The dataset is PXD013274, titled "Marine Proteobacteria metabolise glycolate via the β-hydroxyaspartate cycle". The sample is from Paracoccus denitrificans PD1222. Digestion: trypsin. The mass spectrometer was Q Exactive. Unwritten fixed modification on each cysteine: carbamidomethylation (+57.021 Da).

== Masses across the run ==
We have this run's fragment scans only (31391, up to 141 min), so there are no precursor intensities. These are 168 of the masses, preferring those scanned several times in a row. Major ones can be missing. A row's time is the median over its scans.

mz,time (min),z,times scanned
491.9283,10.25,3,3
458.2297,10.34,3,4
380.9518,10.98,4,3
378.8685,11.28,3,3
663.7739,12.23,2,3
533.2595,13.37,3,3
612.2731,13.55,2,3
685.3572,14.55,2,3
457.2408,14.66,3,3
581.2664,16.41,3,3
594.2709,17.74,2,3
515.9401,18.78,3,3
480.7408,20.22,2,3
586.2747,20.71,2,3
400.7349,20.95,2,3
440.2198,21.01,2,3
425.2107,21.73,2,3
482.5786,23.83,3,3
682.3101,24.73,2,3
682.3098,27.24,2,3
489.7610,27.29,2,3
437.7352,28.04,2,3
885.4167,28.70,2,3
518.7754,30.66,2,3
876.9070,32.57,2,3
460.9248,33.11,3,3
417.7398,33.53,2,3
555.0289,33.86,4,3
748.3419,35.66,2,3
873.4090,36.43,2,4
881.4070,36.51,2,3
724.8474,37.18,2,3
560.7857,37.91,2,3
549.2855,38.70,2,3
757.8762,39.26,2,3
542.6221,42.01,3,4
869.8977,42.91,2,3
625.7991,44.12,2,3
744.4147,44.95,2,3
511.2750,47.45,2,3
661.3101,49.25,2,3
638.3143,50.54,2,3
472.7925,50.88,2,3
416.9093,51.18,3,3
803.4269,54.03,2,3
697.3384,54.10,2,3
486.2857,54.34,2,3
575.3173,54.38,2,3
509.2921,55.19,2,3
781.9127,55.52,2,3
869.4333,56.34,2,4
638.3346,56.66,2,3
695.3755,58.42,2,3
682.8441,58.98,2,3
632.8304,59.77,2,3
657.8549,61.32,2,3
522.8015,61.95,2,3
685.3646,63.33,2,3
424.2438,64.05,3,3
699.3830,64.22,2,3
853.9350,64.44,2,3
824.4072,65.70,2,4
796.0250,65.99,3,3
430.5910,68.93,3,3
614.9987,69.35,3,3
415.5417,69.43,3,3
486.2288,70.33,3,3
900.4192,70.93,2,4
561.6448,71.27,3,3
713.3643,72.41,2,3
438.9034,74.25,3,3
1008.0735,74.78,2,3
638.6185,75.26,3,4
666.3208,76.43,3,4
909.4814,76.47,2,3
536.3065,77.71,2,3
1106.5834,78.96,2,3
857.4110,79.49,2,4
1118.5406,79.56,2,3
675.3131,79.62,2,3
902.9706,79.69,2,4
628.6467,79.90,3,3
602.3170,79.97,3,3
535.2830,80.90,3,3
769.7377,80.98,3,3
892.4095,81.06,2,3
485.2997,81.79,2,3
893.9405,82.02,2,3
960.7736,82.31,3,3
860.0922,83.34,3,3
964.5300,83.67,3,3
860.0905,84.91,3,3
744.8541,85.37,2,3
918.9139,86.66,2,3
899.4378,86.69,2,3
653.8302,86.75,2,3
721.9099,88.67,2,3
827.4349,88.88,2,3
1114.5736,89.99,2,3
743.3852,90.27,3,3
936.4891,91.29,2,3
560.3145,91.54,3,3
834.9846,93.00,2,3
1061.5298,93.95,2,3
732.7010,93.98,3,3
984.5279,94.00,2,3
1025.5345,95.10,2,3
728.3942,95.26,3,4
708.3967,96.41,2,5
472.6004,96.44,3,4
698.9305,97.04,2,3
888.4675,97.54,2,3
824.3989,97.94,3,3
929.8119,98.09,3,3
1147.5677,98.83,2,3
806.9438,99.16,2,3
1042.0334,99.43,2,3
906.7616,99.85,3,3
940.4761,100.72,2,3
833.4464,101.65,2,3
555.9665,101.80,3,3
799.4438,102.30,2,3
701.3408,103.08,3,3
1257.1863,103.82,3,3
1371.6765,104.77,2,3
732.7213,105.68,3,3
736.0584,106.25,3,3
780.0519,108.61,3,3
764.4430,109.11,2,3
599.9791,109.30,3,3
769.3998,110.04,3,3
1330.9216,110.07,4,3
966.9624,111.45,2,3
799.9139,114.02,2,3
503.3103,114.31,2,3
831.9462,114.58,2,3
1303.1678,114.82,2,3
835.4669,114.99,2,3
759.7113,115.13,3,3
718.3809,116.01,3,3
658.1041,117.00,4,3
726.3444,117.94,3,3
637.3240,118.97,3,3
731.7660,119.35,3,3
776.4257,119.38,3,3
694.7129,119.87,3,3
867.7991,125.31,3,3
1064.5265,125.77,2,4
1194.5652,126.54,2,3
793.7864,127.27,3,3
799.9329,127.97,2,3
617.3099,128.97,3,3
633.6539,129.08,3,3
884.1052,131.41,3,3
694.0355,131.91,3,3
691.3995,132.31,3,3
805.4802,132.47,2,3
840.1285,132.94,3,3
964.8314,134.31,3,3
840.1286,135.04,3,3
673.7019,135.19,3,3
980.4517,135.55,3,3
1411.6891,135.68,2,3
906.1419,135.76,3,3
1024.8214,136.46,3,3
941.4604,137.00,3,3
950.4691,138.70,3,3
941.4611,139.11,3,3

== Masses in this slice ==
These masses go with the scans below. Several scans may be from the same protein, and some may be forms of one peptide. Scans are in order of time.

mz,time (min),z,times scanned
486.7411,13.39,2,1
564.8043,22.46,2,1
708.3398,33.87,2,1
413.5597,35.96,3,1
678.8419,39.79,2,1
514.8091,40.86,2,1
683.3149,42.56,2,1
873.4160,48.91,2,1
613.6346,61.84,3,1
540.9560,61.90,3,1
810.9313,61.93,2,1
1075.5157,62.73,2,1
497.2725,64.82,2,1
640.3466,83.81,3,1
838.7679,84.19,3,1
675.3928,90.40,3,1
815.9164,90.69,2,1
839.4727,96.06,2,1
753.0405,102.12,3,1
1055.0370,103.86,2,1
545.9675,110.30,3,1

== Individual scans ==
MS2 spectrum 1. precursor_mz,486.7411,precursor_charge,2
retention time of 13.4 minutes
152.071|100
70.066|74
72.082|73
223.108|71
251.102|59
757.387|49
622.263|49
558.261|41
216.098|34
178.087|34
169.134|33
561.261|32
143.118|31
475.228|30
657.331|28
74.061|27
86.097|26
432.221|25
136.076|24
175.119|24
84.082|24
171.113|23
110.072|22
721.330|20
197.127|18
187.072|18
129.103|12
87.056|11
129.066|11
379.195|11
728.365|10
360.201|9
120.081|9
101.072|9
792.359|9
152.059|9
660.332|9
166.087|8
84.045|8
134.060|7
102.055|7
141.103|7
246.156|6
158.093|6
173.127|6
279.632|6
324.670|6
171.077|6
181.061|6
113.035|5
Fragment annotation:
175.119	y1 +R
432.221	y4 +GAE
561.261	y5 +E
660.332	y6 +V
757.387	y7 +P
379.195	y7++
216.098	b2 +TN
158.093	y1-NH3
74.061	a1
70.066	Imm-P
72.082	Imm-V
84.045	Imm-E-H2O
87.056	Imm-N
102.055	Imm-E
Interpretation: TNPVEGAER, 0.99
From: Inositol monophosphatase (Pden_1387, A1B1U4)

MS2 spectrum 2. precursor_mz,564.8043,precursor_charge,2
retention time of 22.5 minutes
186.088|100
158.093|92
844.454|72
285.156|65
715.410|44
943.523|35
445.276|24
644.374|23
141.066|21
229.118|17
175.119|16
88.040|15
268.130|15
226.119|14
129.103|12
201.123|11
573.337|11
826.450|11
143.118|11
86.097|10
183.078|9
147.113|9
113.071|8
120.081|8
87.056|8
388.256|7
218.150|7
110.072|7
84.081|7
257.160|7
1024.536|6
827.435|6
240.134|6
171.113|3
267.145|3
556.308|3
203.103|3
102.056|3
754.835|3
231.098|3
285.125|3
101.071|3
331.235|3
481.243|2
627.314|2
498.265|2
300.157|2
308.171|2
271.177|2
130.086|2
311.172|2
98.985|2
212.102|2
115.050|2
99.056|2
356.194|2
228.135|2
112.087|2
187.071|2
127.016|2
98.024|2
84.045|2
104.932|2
Fragment annotation:
147.113	y1 +K
218.150	y2 +A
331.235	y3 +L
388.256	y4 +G
445.276	y5 +G
573.337	y6 +Q
644.374	y7 +A
715.410	y8 +A
844.454	y9 +E
943.523	y10 +V
186.088	b2 +NA
285.156	b3 +V
129.103	y1-H2O
130.086	y1-NH3
201.123	y2-NH3
556.308	y6-NH3
826.450	y9-H2O
267.145	b3-H2O
268.130	b3-NH3
87.056	a1
158.093	a2
257.160	a3
115.050	internal-GG
143.118	internal-AV-CO
171.113	internal-AV
228.135	internal-GGL
229.118	internal-VE
300.157	internal-AVE
356.194	internal-QGGL
84.045	Imm-E-H2O
84.081	Imm-K-NH3
86.097	Imm-L/I
101.071	Imm-Q
102.056	Imm-E
Interpretation: NAVEAAQGGLAK, 0.99
From: Aldehyde dehydrogenase (NAD(+)) (Pden_3898, A1B8X0)

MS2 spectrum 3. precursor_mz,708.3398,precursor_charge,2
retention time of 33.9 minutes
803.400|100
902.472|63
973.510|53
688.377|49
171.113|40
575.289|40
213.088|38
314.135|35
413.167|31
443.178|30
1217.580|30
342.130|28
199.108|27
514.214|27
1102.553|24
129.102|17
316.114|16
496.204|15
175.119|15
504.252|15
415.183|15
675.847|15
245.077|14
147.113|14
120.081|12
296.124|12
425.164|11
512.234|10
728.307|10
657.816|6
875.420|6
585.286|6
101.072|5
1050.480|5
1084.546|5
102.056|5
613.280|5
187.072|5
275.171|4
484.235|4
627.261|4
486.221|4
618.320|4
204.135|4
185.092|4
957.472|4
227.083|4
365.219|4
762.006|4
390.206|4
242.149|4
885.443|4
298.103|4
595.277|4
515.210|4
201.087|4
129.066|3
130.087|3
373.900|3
Fragment annotation:
175.119	y1 +R
390.206	y3 +NT
504.252	y4 +N
575.289	y5 +A
688.377	y6 +L
803.400	y7 +D
902.472	y8 +V
973.510	y9 +A
1102.553	y10 +E
1217.580	y11 +D
657.816	y12++ +P
199.108	b2 +TP
314.135	b3 +D
443.178	b4 +E
514.214	b5 +A
613.280	b6 +V
728.307	b7 +D
885.443	y8-NH3
1084.546	y10-H2O
296.124	b3-H2O
425.164	b4-H2O
496.204	b5-H2O
595.277	b6-H2O
171.113	a2
415.183	a4
486.221	a5
585.286	a6
185.092	internal-PD-CO
201.087	internal-EA
213.088	internal-PD
245.077	internal-DE
298.103	internal-DEA-H2O
316.114	internal-DEA
342.130	internal-PDE
413.167	internal-PDEA
512.234	internal-PDEAV
627.261	internal-PDEAVD
102.056	Imm-E
Interpretation: TPDEAVDLANNTR, 0.99
From: Aldehyde dehydrogenase (NAD(+)) (Pden_3898, A1B8X0)

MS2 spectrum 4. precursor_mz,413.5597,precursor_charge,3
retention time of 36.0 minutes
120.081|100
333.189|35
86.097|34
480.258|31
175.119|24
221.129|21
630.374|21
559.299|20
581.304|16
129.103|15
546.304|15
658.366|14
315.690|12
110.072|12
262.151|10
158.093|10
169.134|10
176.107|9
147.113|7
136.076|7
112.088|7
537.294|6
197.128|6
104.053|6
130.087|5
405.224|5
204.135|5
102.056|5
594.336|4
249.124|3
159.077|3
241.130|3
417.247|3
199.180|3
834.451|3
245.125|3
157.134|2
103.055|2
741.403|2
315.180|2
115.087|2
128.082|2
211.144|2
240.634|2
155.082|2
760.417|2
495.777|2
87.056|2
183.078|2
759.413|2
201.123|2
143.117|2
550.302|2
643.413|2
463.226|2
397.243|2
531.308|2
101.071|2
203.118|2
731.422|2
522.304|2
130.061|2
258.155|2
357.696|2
Fragment annotation:
175.119	y1 +R
262.151	y2 +S
333.189	y3 +A
480.258	y4 +F
240.634	y4++
581.304	y5 +T
834.451	y8 +PGV
495.777	y9++ +R
546.304	y10++ +T
249.124	b2 +FT
405.224	b3 +R
203.118	b3++
559.299	b5 +PG
658.366	b6 +V
759.413	b7 +T
158.093	y1-NH3
245.125	y2-NH3
315.180	y3-H2O
463.226	y4-NH3
537.294	y10-H2O++
741.403	b7-H2O
221.129	a2
531.308	a5
630.374	a6
731.422	a7
155.082	internal-PG
159.077	internal-AS
201.123	internal-VT
258.155	internal-TR
112.088	Imm-R-NH3
120.081	Imm-F
Interpretation: FTRPGVTFASR, 0.99
From: Aldehyde dehydrogenase (NAD(+)) (Pden_3898, A1B8X0)

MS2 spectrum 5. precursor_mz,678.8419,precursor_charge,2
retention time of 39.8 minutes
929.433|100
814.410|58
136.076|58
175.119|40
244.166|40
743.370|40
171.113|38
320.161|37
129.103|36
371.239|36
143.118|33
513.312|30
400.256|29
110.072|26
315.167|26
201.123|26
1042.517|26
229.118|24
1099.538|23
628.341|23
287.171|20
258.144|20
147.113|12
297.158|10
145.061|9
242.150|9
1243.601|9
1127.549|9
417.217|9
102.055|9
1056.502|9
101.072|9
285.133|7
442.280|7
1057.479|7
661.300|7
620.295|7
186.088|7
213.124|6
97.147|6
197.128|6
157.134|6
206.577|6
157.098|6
Fragment annotation:
175.119	y1 +R
371.239	y3 +PV
442.280	y4 +A
513.312	y5 +A
628.341	y6 +D
743.370	y7 +D
814.410	y8 +A
929.433	y9 +D
1042.517	y10 +L
1099.538	y11 +G
1243.601	y13 +GS
171.113	b2 +LG
258.144	b3 +S
315.167	b4 +G
297.158	b4-H2O
143.118	a2
287.171	a4
145.061	internal-GS
197.128	internal-PV
201.123	internal-LD-CO
229.118	internal-LD
Interpretation: LGSGLDADDAAPVR, 0.99
From: Transglutaminase, N-terminal domain protein (Pden_0825, A1B093)

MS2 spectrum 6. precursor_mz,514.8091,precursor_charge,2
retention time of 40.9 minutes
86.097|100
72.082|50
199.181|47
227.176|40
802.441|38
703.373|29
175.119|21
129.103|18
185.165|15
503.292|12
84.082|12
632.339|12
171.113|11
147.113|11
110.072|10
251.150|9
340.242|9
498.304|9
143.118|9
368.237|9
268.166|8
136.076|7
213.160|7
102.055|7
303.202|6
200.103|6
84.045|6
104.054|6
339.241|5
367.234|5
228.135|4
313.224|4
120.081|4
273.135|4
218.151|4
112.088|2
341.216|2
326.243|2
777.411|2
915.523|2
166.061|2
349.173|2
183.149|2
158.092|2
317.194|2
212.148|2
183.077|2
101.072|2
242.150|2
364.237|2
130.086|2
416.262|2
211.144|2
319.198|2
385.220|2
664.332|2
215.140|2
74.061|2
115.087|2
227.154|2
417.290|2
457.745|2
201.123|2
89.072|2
Fragment annotation:
175.119	y1 +R
317.194	y3 +AA
416.262	y4 +V
503.292	y5 +S
632.339	y6 +E
703.373	y7 +A
802.441	y8 +V
915.523	y9 +L
227.176	b2 +IL
326.243	b3 +V
158.092	y1-NH3
199.181	a2
143.118	internal-VA-CO
171.113	internal-VA
185.165	internal-LV-CO
213.160	internal-LV
242.150	internal-VAA
72.082	Imm-V
84.045	Imm-E-H2O
86.097	Imm-L/I
102.055	Imm-E
112.088	Imm-R-NH3
Interpretation: ILVAESVAAR, 0.99
From: Aldehyde dehydrogenase (NAD(+)) (Pden_3898, A1B8X0)

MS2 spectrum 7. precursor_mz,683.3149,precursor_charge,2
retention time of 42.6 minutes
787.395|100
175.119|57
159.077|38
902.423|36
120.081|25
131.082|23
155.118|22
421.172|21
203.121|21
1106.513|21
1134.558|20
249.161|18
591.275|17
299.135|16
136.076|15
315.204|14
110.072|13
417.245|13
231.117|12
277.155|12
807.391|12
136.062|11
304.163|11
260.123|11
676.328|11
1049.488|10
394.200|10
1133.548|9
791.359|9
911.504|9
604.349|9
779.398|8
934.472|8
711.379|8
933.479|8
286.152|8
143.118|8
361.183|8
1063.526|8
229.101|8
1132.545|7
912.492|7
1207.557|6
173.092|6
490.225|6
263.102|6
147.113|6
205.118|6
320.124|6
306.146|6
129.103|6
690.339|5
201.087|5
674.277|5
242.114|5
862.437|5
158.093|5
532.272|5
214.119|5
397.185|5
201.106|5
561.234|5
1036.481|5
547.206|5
Fragment annotation:
175.119	y1 +R
361.183	y3 +AD
490.225	y4 +E
591.275	y5 +T
690.339	y6 +V
787.395	y7 +P
394.200	y7++
902.423	y8 +D
1049.488	y9 +F
1106.513	y10 +G
1207.557	y11 +T
159.077	b2 +SA
260.123	b3 +T
158.093	y1-NH3
242.114	b3-H2O
299.135	b4-H2O
561.234	b6-H2O
131.082	a2
173.092	internal-AT
201.087	internal-EA
263.102	internal-FD
306.146	internal-TGF
320.124	internal-GFD
421.172	internal-TGFD
120.081	Imm-F
Interpretation: SATGFDPVTEADR, 0.99
From: Inositol monophosphatase (Pden_1387, A1B1U4)

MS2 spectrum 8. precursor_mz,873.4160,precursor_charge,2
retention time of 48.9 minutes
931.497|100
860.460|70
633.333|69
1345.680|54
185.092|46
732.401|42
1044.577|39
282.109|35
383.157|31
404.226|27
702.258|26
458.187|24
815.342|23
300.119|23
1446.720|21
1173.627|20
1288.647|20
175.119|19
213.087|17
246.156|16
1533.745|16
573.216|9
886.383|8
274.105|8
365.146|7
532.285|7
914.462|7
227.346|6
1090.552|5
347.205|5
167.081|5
Fragment annotation:
175.119	y1 +R
246.156	y2 +A
347.205	y3 +T
404.226	y4 +G
532.285	y5 +Q
633.333	y6 +T
732.401	y7 +V
860.460	y8 +Q
931.497	y9 +A
1044.577	y10 +L
1173.627	y11 +E
1288.647	y12 +D
1345.680	y13 +G
1446.720	y14 +T
1533.745	y15 +S
213.087	b2 +DP
300.119	b3 +S
458.187	b5 +TG
573.216	b6 +D
702.258	b7 +E
815.342	b8 +L
886.383	b9 +A
914.462	y9-NH3
282.109	b3-H2O
383.157	b4-H2O
185.092	a2
274.105	internal-TGD
Interpretation: DPSTGDELAQVTQGTAR, 0.99
From: Aldehyde dehydrogenase (NAD(+)) (Pden_3898, A1B8X0)

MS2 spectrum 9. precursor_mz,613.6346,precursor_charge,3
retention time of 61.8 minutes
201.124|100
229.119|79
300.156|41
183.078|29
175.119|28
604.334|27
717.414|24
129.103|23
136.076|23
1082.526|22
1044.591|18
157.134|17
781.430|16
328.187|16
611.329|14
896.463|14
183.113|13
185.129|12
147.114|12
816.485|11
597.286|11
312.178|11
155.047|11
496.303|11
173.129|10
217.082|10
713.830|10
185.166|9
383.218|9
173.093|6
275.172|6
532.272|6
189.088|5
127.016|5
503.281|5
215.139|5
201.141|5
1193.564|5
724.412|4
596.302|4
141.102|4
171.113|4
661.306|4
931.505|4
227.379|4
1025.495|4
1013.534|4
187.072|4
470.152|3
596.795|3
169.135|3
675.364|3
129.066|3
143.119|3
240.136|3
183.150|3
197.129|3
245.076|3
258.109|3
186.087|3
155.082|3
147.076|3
Fragment annotation:
175.119	y1 +R
312.178	y2 +H
383.218	y3 +A
496.303	y4 +L
611.329	y5 +D
724.412	y6 +L
781.430	y7 +G
896.463	y8 +D
1025.495	y9 +E
1082.526	y10 +G
713.830	y13++ +SEQ
229.119	b2 +DL
300.156	b3 +A
240.136	y4-NH3++
1193.564	y11-NH3
596.795	y11-H2O++
597.286	y11-NH3++
661.306	y12-H2O++
201.124	a2
143.119	internal-GL-CO
157.134	internal-LA-CO
171.113	internal-GL
185.129	internal-LA
186.087	internal-QG
187.072	internal-GE
189.088	internal-SE-CO
217.082	internal-SE
245.076	internal-ED
258.109	internal-EQ
Interpretation: DLALSEQGEDGLDLAHR, 0.99
From: Transglutaminase, N-terminal domain protein (Pden_0825, A1B093)

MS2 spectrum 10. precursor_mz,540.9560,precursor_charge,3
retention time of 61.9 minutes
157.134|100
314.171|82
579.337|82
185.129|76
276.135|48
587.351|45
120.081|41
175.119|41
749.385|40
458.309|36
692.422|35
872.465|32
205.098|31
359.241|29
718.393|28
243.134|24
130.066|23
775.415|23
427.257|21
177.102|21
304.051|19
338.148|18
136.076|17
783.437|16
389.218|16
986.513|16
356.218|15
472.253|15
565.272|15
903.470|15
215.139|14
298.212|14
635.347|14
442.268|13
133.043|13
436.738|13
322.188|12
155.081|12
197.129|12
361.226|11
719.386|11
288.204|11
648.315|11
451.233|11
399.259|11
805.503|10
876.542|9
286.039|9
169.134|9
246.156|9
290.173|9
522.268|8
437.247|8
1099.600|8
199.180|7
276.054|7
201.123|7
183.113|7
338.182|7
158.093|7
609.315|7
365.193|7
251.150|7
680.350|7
Fragment annotation:
175.119	y1 +R
288.204	y2 +L
359.241	y3 +A
458.309	y4 +V
587.351	y5 +E
718.393	y6 +M
775.415	y7 +G
872.465	y8 +P
436.738	y8++
986.513	y9 +N
1099.600	y10 +L
185.129	b2 +AL
522.268	b5 +AEH
635.347	b6 +L
903.470	b9 +NPG
158.093	y1-NH3
157.134	a2
155.081	internal-PG
251.150	internal-HL
314.171	internal-LAE
338.148	internal-AEH
365.193	internal-HLN
451.233	internal-LAEH
Interpretation: ALAEHLNPGMEVALR, 0.99
From: Uncharacterized 13.8 kDa protein in nqo9-nqo10 intergenic region (P29911)

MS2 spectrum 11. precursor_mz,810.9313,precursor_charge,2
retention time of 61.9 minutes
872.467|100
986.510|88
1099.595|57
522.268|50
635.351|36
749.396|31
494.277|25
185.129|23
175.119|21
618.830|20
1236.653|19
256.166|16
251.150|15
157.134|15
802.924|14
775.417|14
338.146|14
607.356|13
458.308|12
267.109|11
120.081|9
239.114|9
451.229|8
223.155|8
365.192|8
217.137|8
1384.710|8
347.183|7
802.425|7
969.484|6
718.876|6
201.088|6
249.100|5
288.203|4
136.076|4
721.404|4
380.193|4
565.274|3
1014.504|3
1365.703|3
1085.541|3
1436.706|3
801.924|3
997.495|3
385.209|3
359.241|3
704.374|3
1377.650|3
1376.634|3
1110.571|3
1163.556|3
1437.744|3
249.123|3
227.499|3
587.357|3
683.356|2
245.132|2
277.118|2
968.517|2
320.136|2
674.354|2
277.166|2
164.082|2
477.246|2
Same neutral mass as scan 10, at another charge and at about the same time. The peaks in common include scan 10's y2, y3, y4, y5, y7, y8, y9 and y10.
Fragment annotation:
175.119	y1 +R
288.203	y2 +L
359.241	y3 +A
458.308	y4 +V
587.357	y5 +E
775.417	y7 +GM
872.467	y8 +P
986.510	y9 +N
1099.595	y10 +L
1236.653	y11 +H
618.830	y11++
1365.703	y12 +E
683.356	y12++
718.876	y13++ +A
185.129	b2 +AL
256.166	b3 +A
385.209	b4 +E
522.268	b5 +H
635.351	b6 +L
749.396	b7 +N
1163.556	b11
969.484	y9-NH3
157.134	a2
494.277	a5
607.356	a6
721.404	a7
801.924	p-H2O++
802.425	p-NH3++
201.088	internal-AE
223.155	internal-HL-CO
239.114	internal-EH-CO
249.100	internal-EH-H2O
251.150	internal-HL
267.109	internal-EH
320.136	internal-AEH-H2O
338.146	internal-AEH
365.192	internal-HLN
380.193	internal-EHL
451.229	internal-LAEH
Interpretation: ALAEHLNPGMEVALR, 0.99
From: Uncharacterized 13.8 kDa protein in nqo9-nqo10 intergenic region (P29911)

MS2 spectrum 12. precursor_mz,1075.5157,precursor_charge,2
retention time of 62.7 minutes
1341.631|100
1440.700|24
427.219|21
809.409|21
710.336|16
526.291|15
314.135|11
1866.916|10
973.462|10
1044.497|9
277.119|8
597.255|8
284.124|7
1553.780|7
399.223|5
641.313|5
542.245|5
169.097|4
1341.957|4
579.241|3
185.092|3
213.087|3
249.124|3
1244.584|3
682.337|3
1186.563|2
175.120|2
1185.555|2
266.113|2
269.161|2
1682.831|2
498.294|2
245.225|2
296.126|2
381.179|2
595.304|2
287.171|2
Fragment annotation:
175.120	y1 +R
973.462	y9
1044.497	y10 +A
1244.584	y12 +AE
1341.631	y13 +P
1440.700	y14 +V
1553.780	y15 +I
1682.831	y16 +E
1866.916	y18 +PS
213.087	b2 +DP
284.124	b3 +A
381.179	b4 +P
597.255	b6 +SE
710.336	b7 +I
809.409	b8 +V
266.113	b3-H2O
579.241	b6-H2O
185.092	a2
169.097	internal-PA
296.126	internal-PSE-H2O
314.135	internal-PSE
427.219	internal-PSEI
526.291	internal-PSEIV
Interpretation: DPAPSEIVPAEAPEESAGIDR, 0.99
From: Aldehyde dehydrogenase (NAD(+)) (Pden_3898, A1B8X0)

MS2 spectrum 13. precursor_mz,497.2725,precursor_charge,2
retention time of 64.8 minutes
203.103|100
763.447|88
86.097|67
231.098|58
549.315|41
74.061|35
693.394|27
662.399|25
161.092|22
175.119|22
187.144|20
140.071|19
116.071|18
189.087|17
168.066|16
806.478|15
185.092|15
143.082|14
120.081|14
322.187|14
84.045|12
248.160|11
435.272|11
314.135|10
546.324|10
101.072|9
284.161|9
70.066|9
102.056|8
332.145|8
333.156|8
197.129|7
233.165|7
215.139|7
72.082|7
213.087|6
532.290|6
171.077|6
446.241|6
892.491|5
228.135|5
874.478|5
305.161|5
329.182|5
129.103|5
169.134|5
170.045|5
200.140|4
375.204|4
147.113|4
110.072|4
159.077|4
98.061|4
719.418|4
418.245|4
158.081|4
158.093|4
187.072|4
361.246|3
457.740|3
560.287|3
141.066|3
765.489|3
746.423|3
Fragment annotation:
175.119	y1 +R
322.187	y2 +F
435.272	y3 +L
549.315	y4 +N
662.399	y5 +L
763.447	y6 +T
892.491	y7 +E
231.098	b2 +TE
332.145	b3 +T
158.093	y1-NH3
305.161	y2-NH3
418.245	y3-NH3
532.290	y4-NH3
746.423	y6-NH3
874.478	y7-H2O
213.087	b2-H2O
314.135	b3-H2O
74.061	a1
203.103	a2
187.144	internal-TL-CO
197.129	internal-TL-H2O
200.140	internal-LN-CO
215.139	internal-TL
228.135	internal-LN
329.182	internal-TLN
375.204	internal-NLF
84.045	Imm-E-H2O
86.097	Imm-L/I
102.056	Imm-E
120.081	Imm-F
Interpretation: TETLNLFR, 0.99
From: Inositol monophosphatase (Pden_1387, A1B1U4)
Further peaks fit a co-eluting peptide: STLFNALTK [z=2] - y1 147.113, b2 189.087, y2 248.160, y3 361.246, y5 546.324, y6 693.394, y7 806.478

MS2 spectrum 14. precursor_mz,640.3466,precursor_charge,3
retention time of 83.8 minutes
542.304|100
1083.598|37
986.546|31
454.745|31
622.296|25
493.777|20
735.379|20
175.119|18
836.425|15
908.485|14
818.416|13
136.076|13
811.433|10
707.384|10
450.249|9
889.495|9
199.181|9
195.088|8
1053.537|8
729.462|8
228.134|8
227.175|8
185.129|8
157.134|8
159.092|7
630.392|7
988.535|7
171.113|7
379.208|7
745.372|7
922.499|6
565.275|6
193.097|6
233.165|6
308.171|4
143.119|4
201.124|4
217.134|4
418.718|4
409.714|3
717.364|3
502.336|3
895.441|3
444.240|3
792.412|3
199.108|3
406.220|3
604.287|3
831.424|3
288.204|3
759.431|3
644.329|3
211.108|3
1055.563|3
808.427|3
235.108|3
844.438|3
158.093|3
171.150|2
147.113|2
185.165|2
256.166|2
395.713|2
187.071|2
Fragment annotation:
175.119	y1 +R
288.204	y2 +L
502.336	y4 +TL
729.462	y6 +NL
889.495	y7 +C
986.546	y8 +P
493.777	y8++
1083.598	y9 +P
542.304	y9++
195.088	b2 +HG
308.171	b3 +L
379.208	b4 +A
450.249	b5 +A
565.275	b6 +D
622.296	b7 +G
735.379	b8 +L
836.425	b9 +T
418.718	b9++
158.093	y1-NH3
604.287	b7-H2O
717.364	b8-H2O
818.416	b9-H2O
409.714	b9-H2O++
707.384	a8
143.119	internal-GL-CO
157.134	internal-LA-CO
171.113	internal-GL
185.129	internal-LA
187.071	internal-AD
199.108	internal-TP
199.181	internal-LL-CO
227.175	internal-LL
228.134	internal-NL
256.166	internal-LAA
Interpretation: HGLAADGLTPPCNLTLLR, 0.99
From: Beta-lactamase domain protein (Pden_4159, A1B9M9)

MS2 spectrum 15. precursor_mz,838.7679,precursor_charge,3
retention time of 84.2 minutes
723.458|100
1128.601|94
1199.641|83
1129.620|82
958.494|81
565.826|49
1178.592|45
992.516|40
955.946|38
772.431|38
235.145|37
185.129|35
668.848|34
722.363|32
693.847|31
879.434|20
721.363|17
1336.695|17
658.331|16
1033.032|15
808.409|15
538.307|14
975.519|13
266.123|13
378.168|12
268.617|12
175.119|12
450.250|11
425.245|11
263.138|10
Fragment annotation:
175.119	y1 +R
772.431	y7
958.494	y9 +GE
1128.601	y11 +GL
1199.641	y12 +A
1336.695	y13 +H
668.848	y13++
975.519	y19++
1033.032	y20++ +D
185.129	b2 +AL
450.250	b5 +AGH
721.363	b8 +DGV
879.434	b10 +SA
992.516	b11 +I
1178.592	b12 +W
658.331	b13++ +H
693.847	b14++ +A
722.363	b15++ +G
266.123	internal-AGH
Interpretation: ALAGHDGVSAIWHAGLGEGLAEVQR, 0.99
From: Aldehyde dehydrogenase (NAD(+)) (Pden_3898, A1B8X0)

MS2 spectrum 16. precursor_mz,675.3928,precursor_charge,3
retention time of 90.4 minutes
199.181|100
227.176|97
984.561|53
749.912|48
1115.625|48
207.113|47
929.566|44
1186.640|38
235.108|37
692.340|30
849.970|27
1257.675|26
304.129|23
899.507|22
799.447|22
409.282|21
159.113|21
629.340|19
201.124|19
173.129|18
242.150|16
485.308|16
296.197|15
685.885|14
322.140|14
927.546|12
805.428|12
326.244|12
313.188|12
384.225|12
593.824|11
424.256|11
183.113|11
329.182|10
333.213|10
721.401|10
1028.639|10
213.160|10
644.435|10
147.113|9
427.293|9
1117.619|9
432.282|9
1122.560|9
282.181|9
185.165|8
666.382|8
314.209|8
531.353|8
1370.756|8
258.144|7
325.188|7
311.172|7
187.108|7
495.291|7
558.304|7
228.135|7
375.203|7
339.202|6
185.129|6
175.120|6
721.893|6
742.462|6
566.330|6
Fragment annotation:
147.113	y1 +K
485.308	y4 +PQL
742.462	y6 +TR
927.546	y8 +GQ
984.561	y9 +G
558.304	y10++ +M
1186.640	y11 +A
593.824	y11++
1257.675	y12 +A
629.340	y12++
1370.756	y13 +L
685.885	y13++
721.401	y14++ +A
749.912	y15++ +G
799.447	y16++ +V
849.970	y17++ +T
899.507	y18++ +V
227.176	b2 +LL
326.244	b3 +V
427.293	b4 +T
409.282	b4-H2O
199.181	a2
173.129	internal-VT-CO
183.113	internal-VT-H2O
185.129	internal-AL
185.165	internal-LV-CO
201.124	internal-VT
213.160	internal-LV
228.135	internal-VGA
242.150	internal-QL
258.144	internal-TVG
296.197	internal-LVT-H2O
313.188	internal-GALA
314.209	internal-LVT
329.182	internal-TVGA
339.202	internal-PQL
Interpretation: LLVTVGALAAMGGQTRPQLK, 0.99
From: Uncharacterized 13.8 kDa protein in nqo9-nqo10 intergenic region (P29911)
Further peaks fit a co-eluting peptide: YASVGDIIVVSVK [z=2] - b2 235.108, b3 322.140, y3 333.213, y4 432.282, y5 531.353, y6 644.435, y9 929.566, y10 1028.639

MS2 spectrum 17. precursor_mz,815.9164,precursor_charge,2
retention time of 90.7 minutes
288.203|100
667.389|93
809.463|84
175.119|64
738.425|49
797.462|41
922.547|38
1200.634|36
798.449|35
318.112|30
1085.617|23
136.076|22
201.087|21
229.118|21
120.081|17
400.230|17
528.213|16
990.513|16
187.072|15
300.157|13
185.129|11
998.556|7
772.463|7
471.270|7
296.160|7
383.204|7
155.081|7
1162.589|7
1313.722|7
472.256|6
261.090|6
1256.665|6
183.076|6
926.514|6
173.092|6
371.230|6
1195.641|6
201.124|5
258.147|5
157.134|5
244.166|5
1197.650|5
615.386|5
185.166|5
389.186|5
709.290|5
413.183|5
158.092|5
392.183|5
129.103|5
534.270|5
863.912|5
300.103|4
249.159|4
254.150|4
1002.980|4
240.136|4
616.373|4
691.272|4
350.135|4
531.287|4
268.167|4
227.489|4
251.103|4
Fragment annotation:
175.119	y1 +R
400.230	y3 +PQ
471.270	y4 +A
667.389	y6 +PV
738.425	y7 +A
809.463	y8 +A
922.547	y9 +L
1085.617	y10 +Y
1200.634	y11 +D
1313.722	y12 +L
187.072	b2 +EG
318.112	b3 +M
709.290	b6 +LDY
158.092	y1-NH3
383.204	y3-NH3
300.103	b3-H2O
413.183	b4-H2O
528.213	b5-H2O
691.272	b6-H2O
157.134	internal-LA-CO
185.129	internal-LA
201.124	internal-LD-CO
229.118	internal-LD
240.136	internal-AAP
268.167	internal-APV
392.183	internal-LDY
136.076	Imm-Y
Interpretation: EGMLDYLAAPVAPQR, 0.99
From: Aldehyde dehydrogenase (NAD(+)) (Pden_3898, A1B8X0)

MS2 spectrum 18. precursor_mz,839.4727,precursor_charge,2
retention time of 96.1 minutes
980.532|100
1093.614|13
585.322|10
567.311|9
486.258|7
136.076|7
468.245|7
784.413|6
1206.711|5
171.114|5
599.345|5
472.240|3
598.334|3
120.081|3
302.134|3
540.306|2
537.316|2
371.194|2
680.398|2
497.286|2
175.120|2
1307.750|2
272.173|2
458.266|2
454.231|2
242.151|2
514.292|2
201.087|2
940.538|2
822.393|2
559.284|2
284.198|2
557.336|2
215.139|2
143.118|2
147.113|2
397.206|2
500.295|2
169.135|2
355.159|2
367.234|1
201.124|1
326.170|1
Fragment annotation:
175.120	y1 +R
272.173	y2 +P
497.286	y4 +PQ
598.334	y5 +T
784.413	y6 +W
980.532	y8 +PV
1093.614	y9 +I
1206.711	y10 +L
1307.750	y11 +T
171.114	b2 +VA
242.151	b3 +A
371.194	b4 +E
472.240	b5 +T
585.322	b6 +L
454.231	b5-H2O
567.311	b6-H2O
680.398	b7-H2O
143.118	a2
557.336	a6
201.087	internal-AE
215.139	internal-TL
302.134	internal-AET
Interpretation: VAAETLIPVWTPQPR, 0.99
From: Aldehyde dehydrogenase (NAD(+)) (Pden_3898, A1B8X0)

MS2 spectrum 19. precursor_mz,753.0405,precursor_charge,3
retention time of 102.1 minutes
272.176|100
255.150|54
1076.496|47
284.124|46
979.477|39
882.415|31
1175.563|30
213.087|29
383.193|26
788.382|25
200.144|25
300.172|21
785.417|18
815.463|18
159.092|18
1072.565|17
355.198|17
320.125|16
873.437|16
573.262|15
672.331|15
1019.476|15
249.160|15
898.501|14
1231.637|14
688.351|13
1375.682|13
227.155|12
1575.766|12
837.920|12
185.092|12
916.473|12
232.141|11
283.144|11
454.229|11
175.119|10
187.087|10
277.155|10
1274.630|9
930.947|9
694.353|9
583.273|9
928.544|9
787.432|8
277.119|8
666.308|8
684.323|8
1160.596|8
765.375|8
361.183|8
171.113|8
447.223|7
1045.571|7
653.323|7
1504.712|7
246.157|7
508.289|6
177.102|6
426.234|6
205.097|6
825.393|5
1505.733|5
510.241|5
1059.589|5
Fragment annotation:
175.119	y1 +R
246.157	y2 +A
508.289	y4 +VY
694.353	y6 +GE
825.393	y7 +M
882.415	y8 +G
1019.476	y9 +H
510.241	y9++
1076.496	y10 +G
1175.563	y11 +V
1274.630	y12 +V
1504.712	y14 +ET
1575.766	y15 +A
788.382	y15++
837.920	y16++ +V
873.437	y17++ +A
930.947	y18++ +D
979.477	y19++ +P
653.323	y19+++
300.172	b2 +WL
688.351	b13++
272.176	a2
171.113	internal-AV
185.092	internal-PD-CO
213.087	internal-PD
284.124	internal-PDA
383.193	internal-PDAV
454.229	internal-PDAVA
583.273	internal-PDAVAE
159.092	Imm-W
Interpretation: WLPDAVAETVVGHGMGEVYAR, 0.99
From: Uncharacterized 13.8 kDa protein in nqo9-nqo10 intergenic region (P29911)

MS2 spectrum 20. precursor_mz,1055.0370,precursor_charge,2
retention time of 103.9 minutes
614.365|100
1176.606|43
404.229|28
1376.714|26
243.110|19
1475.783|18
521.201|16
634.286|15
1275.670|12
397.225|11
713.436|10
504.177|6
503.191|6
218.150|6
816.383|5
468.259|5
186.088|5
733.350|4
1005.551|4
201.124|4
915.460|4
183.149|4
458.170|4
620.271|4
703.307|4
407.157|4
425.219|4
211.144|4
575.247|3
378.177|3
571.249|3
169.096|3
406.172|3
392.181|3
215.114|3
Fragment annotation:
218.150	y2 +AK
404.229	y3 +W
614.365	y5 +PI
713.436	y6 +V
1005.551	y8 +YE
1176.606	y10 +GN
1275.670	y11 +V
1376.714	y12 +T
1475.783	y13 +V
243.110	b3 +GGQ
406.172	b4 +Y
521.201	b5 +D
634.286	b6 +I
733.350	b7 +V
201.124	y2-NH3
503.191	b5-H2O
504.177	b5-NH3
816.383	b8-H2O
915.460	b9-H2O
215.114	a3
378.177	a4
183.149	internal-PI-CO
186.088	internal-GQ
211.144	internal-PI
392.181	internal-YDI
397.225	internal-PIW
407.157	internal-QYD
468.259	internal-PIWA
Interpretation: GGQYDIVTVGNYEVPIWAK, 0.99
From: Mannitol-binding protein / sorbitol-binding protein (Pden_4181, A1B9Q1)

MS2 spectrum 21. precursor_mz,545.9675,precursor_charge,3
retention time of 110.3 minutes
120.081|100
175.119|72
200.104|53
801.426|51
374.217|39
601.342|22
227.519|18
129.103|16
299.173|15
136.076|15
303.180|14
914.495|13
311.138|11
Fragment annotation:
175.119	y1 +R
303.180	y2 +Q
374.217	y3 +A
601.342	y5 +NL
801.426	y7 +AE
914.495	y8 +L
200.104	b2 +AQ
299.173	b3 +V
311.138	internal-YF
120.081	Imm-F
136.076	Imm-Y
Interpretation: AQVLYFLAENLAQR, 0.99
From: Aldehyde dehydrogenase (NAD(+)) (Pden_3898, A1B8X0)

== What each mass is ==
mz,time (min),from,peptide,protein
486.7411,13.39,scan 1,TNPVEGAER,Inositol monophosphatase (A1B1U4)
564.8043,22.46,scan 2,NAVEAAQGGLAK,Aldehyde dehydrogenase (NAD(+)) (A1B8X0)
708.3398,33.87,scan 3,TPDEAVDLANNTR,Aldehyde dehydrogenase (NAD(+)) (A1B8X0)
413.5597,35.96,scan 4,FTRPGVTFASR,Aldehyde dehydrogenase (NAD(+)) (A1B8X0)
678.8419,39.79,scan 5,LGSGLDADDAAPVR,"Transglutaminase, N-terminal domain protein (A1B093)"
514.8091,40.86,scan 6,ILVAESVAAR,Aldehyde dehydrogenase (NAD(+)) (A1B8X0)
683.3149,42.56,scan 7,SATGFDPVTEADR,Inositol monophosphatase (A1B1U4)
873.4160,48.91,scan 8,DPSTGDELAQVTQGTAR,Aldehyde dehydrogenase (NAD(+)) (A1B8X0)
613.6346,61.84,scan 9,DLALSEQGEDGLDLAHR,"Transglutaminase, N-terminal domain protein (A1B093)"
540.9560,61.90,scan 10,ALAEHLNPGMEVALR,Uncharacterized 13.8 kDa protein in nqo9-nqo10 intergenic region (P29911)
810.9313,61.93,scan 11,ALAEHLNPGMEVALR,Uncharacterized 13.8 kDa protein in nqo9-nqo10 intergenic region (P29911)
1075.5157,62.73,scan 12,DPAPSEIVPAEAPEESAGIDR,Aldehyde dehydrogenase (NAD(+)) (A1B8X0)
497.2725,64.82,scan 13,TETLNLFR,Inositol monophosphatase (A1B1U4)
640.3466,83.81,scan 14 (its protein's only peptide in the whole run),HGLAADGLTPPCNLTLLR,Beta-lactamase domain protein (A1B9M9) (rests on one peptide)
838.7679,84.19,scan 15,ALAGHDGVSAIWHAGLGEGLAEVQR,Aldehyde dehydrogenase (NAD(+)) (A1B8X0)
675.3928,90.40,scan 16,LLVTVGALAAMGGQTRPQLK,Uncharacterized 13.8 kDa protein in nqo9-nqo10 intergenic region (P29911)
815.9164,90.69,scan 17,EGMLDYLAAPVAPQR,Aldehyde dehydrogenase (NAD(+)) (A1B8X0)
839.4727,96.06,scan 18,VAAETLIPVWTPQPR,Aldehyde dehydrogenase (NAD(+)) (A1B8X0)
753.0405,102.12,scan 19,WLPDAVAETVVGHGMGEVYAR,Uncharacterized 13.8 kDa protein in nqo9-nqo10 intergenic region (P29911)
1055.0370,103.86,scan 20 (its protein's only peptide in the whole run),GGQYDIVTVGNYEVPIWAK,Mannitol-binding protein / sorbitol-binding protein (A1B9Q1) (rests on one peptide)
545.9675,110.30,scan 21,AQVLYFLAENLAQR,Aldehyde dehydrogenase (NAD(+)) (A1B8X0)

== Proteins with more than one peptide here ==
- Scans 1, 7 and 13: 3 peptides of Inositol monophosphatase (Pden_1387, A1B1U4). These scans cover residues 7-15, 29-36 and 46-58 of its 271 residues.
- Scans 2, 3, 4, 6, 8, 12, 15, 17, 18 and 21: 10 peptides of Aldehyde dehydrogenase (NAD(+)) (Pden_3898, A1B8X0). These scans cover residues 41-68, 303-312, 404-416, 472-507, 543-554, 564-577 and 699-738 of its 776 residues.
- Scans 5 and 9: 2 peptides of Transglutaminase, N-terminal domain protein (Pden_0825, A1B093). These scans cover residues 116-132 and 233-246 of its 268 residues.
- Scans 10, 11, 16 and 19: 3 peptides of Uncharacterized 13.8 kDa protein in nqo9-nqo10 intergenic region (P29911). These scans cover residues 12-26, 32-52 and 61-80 of its 130 residues.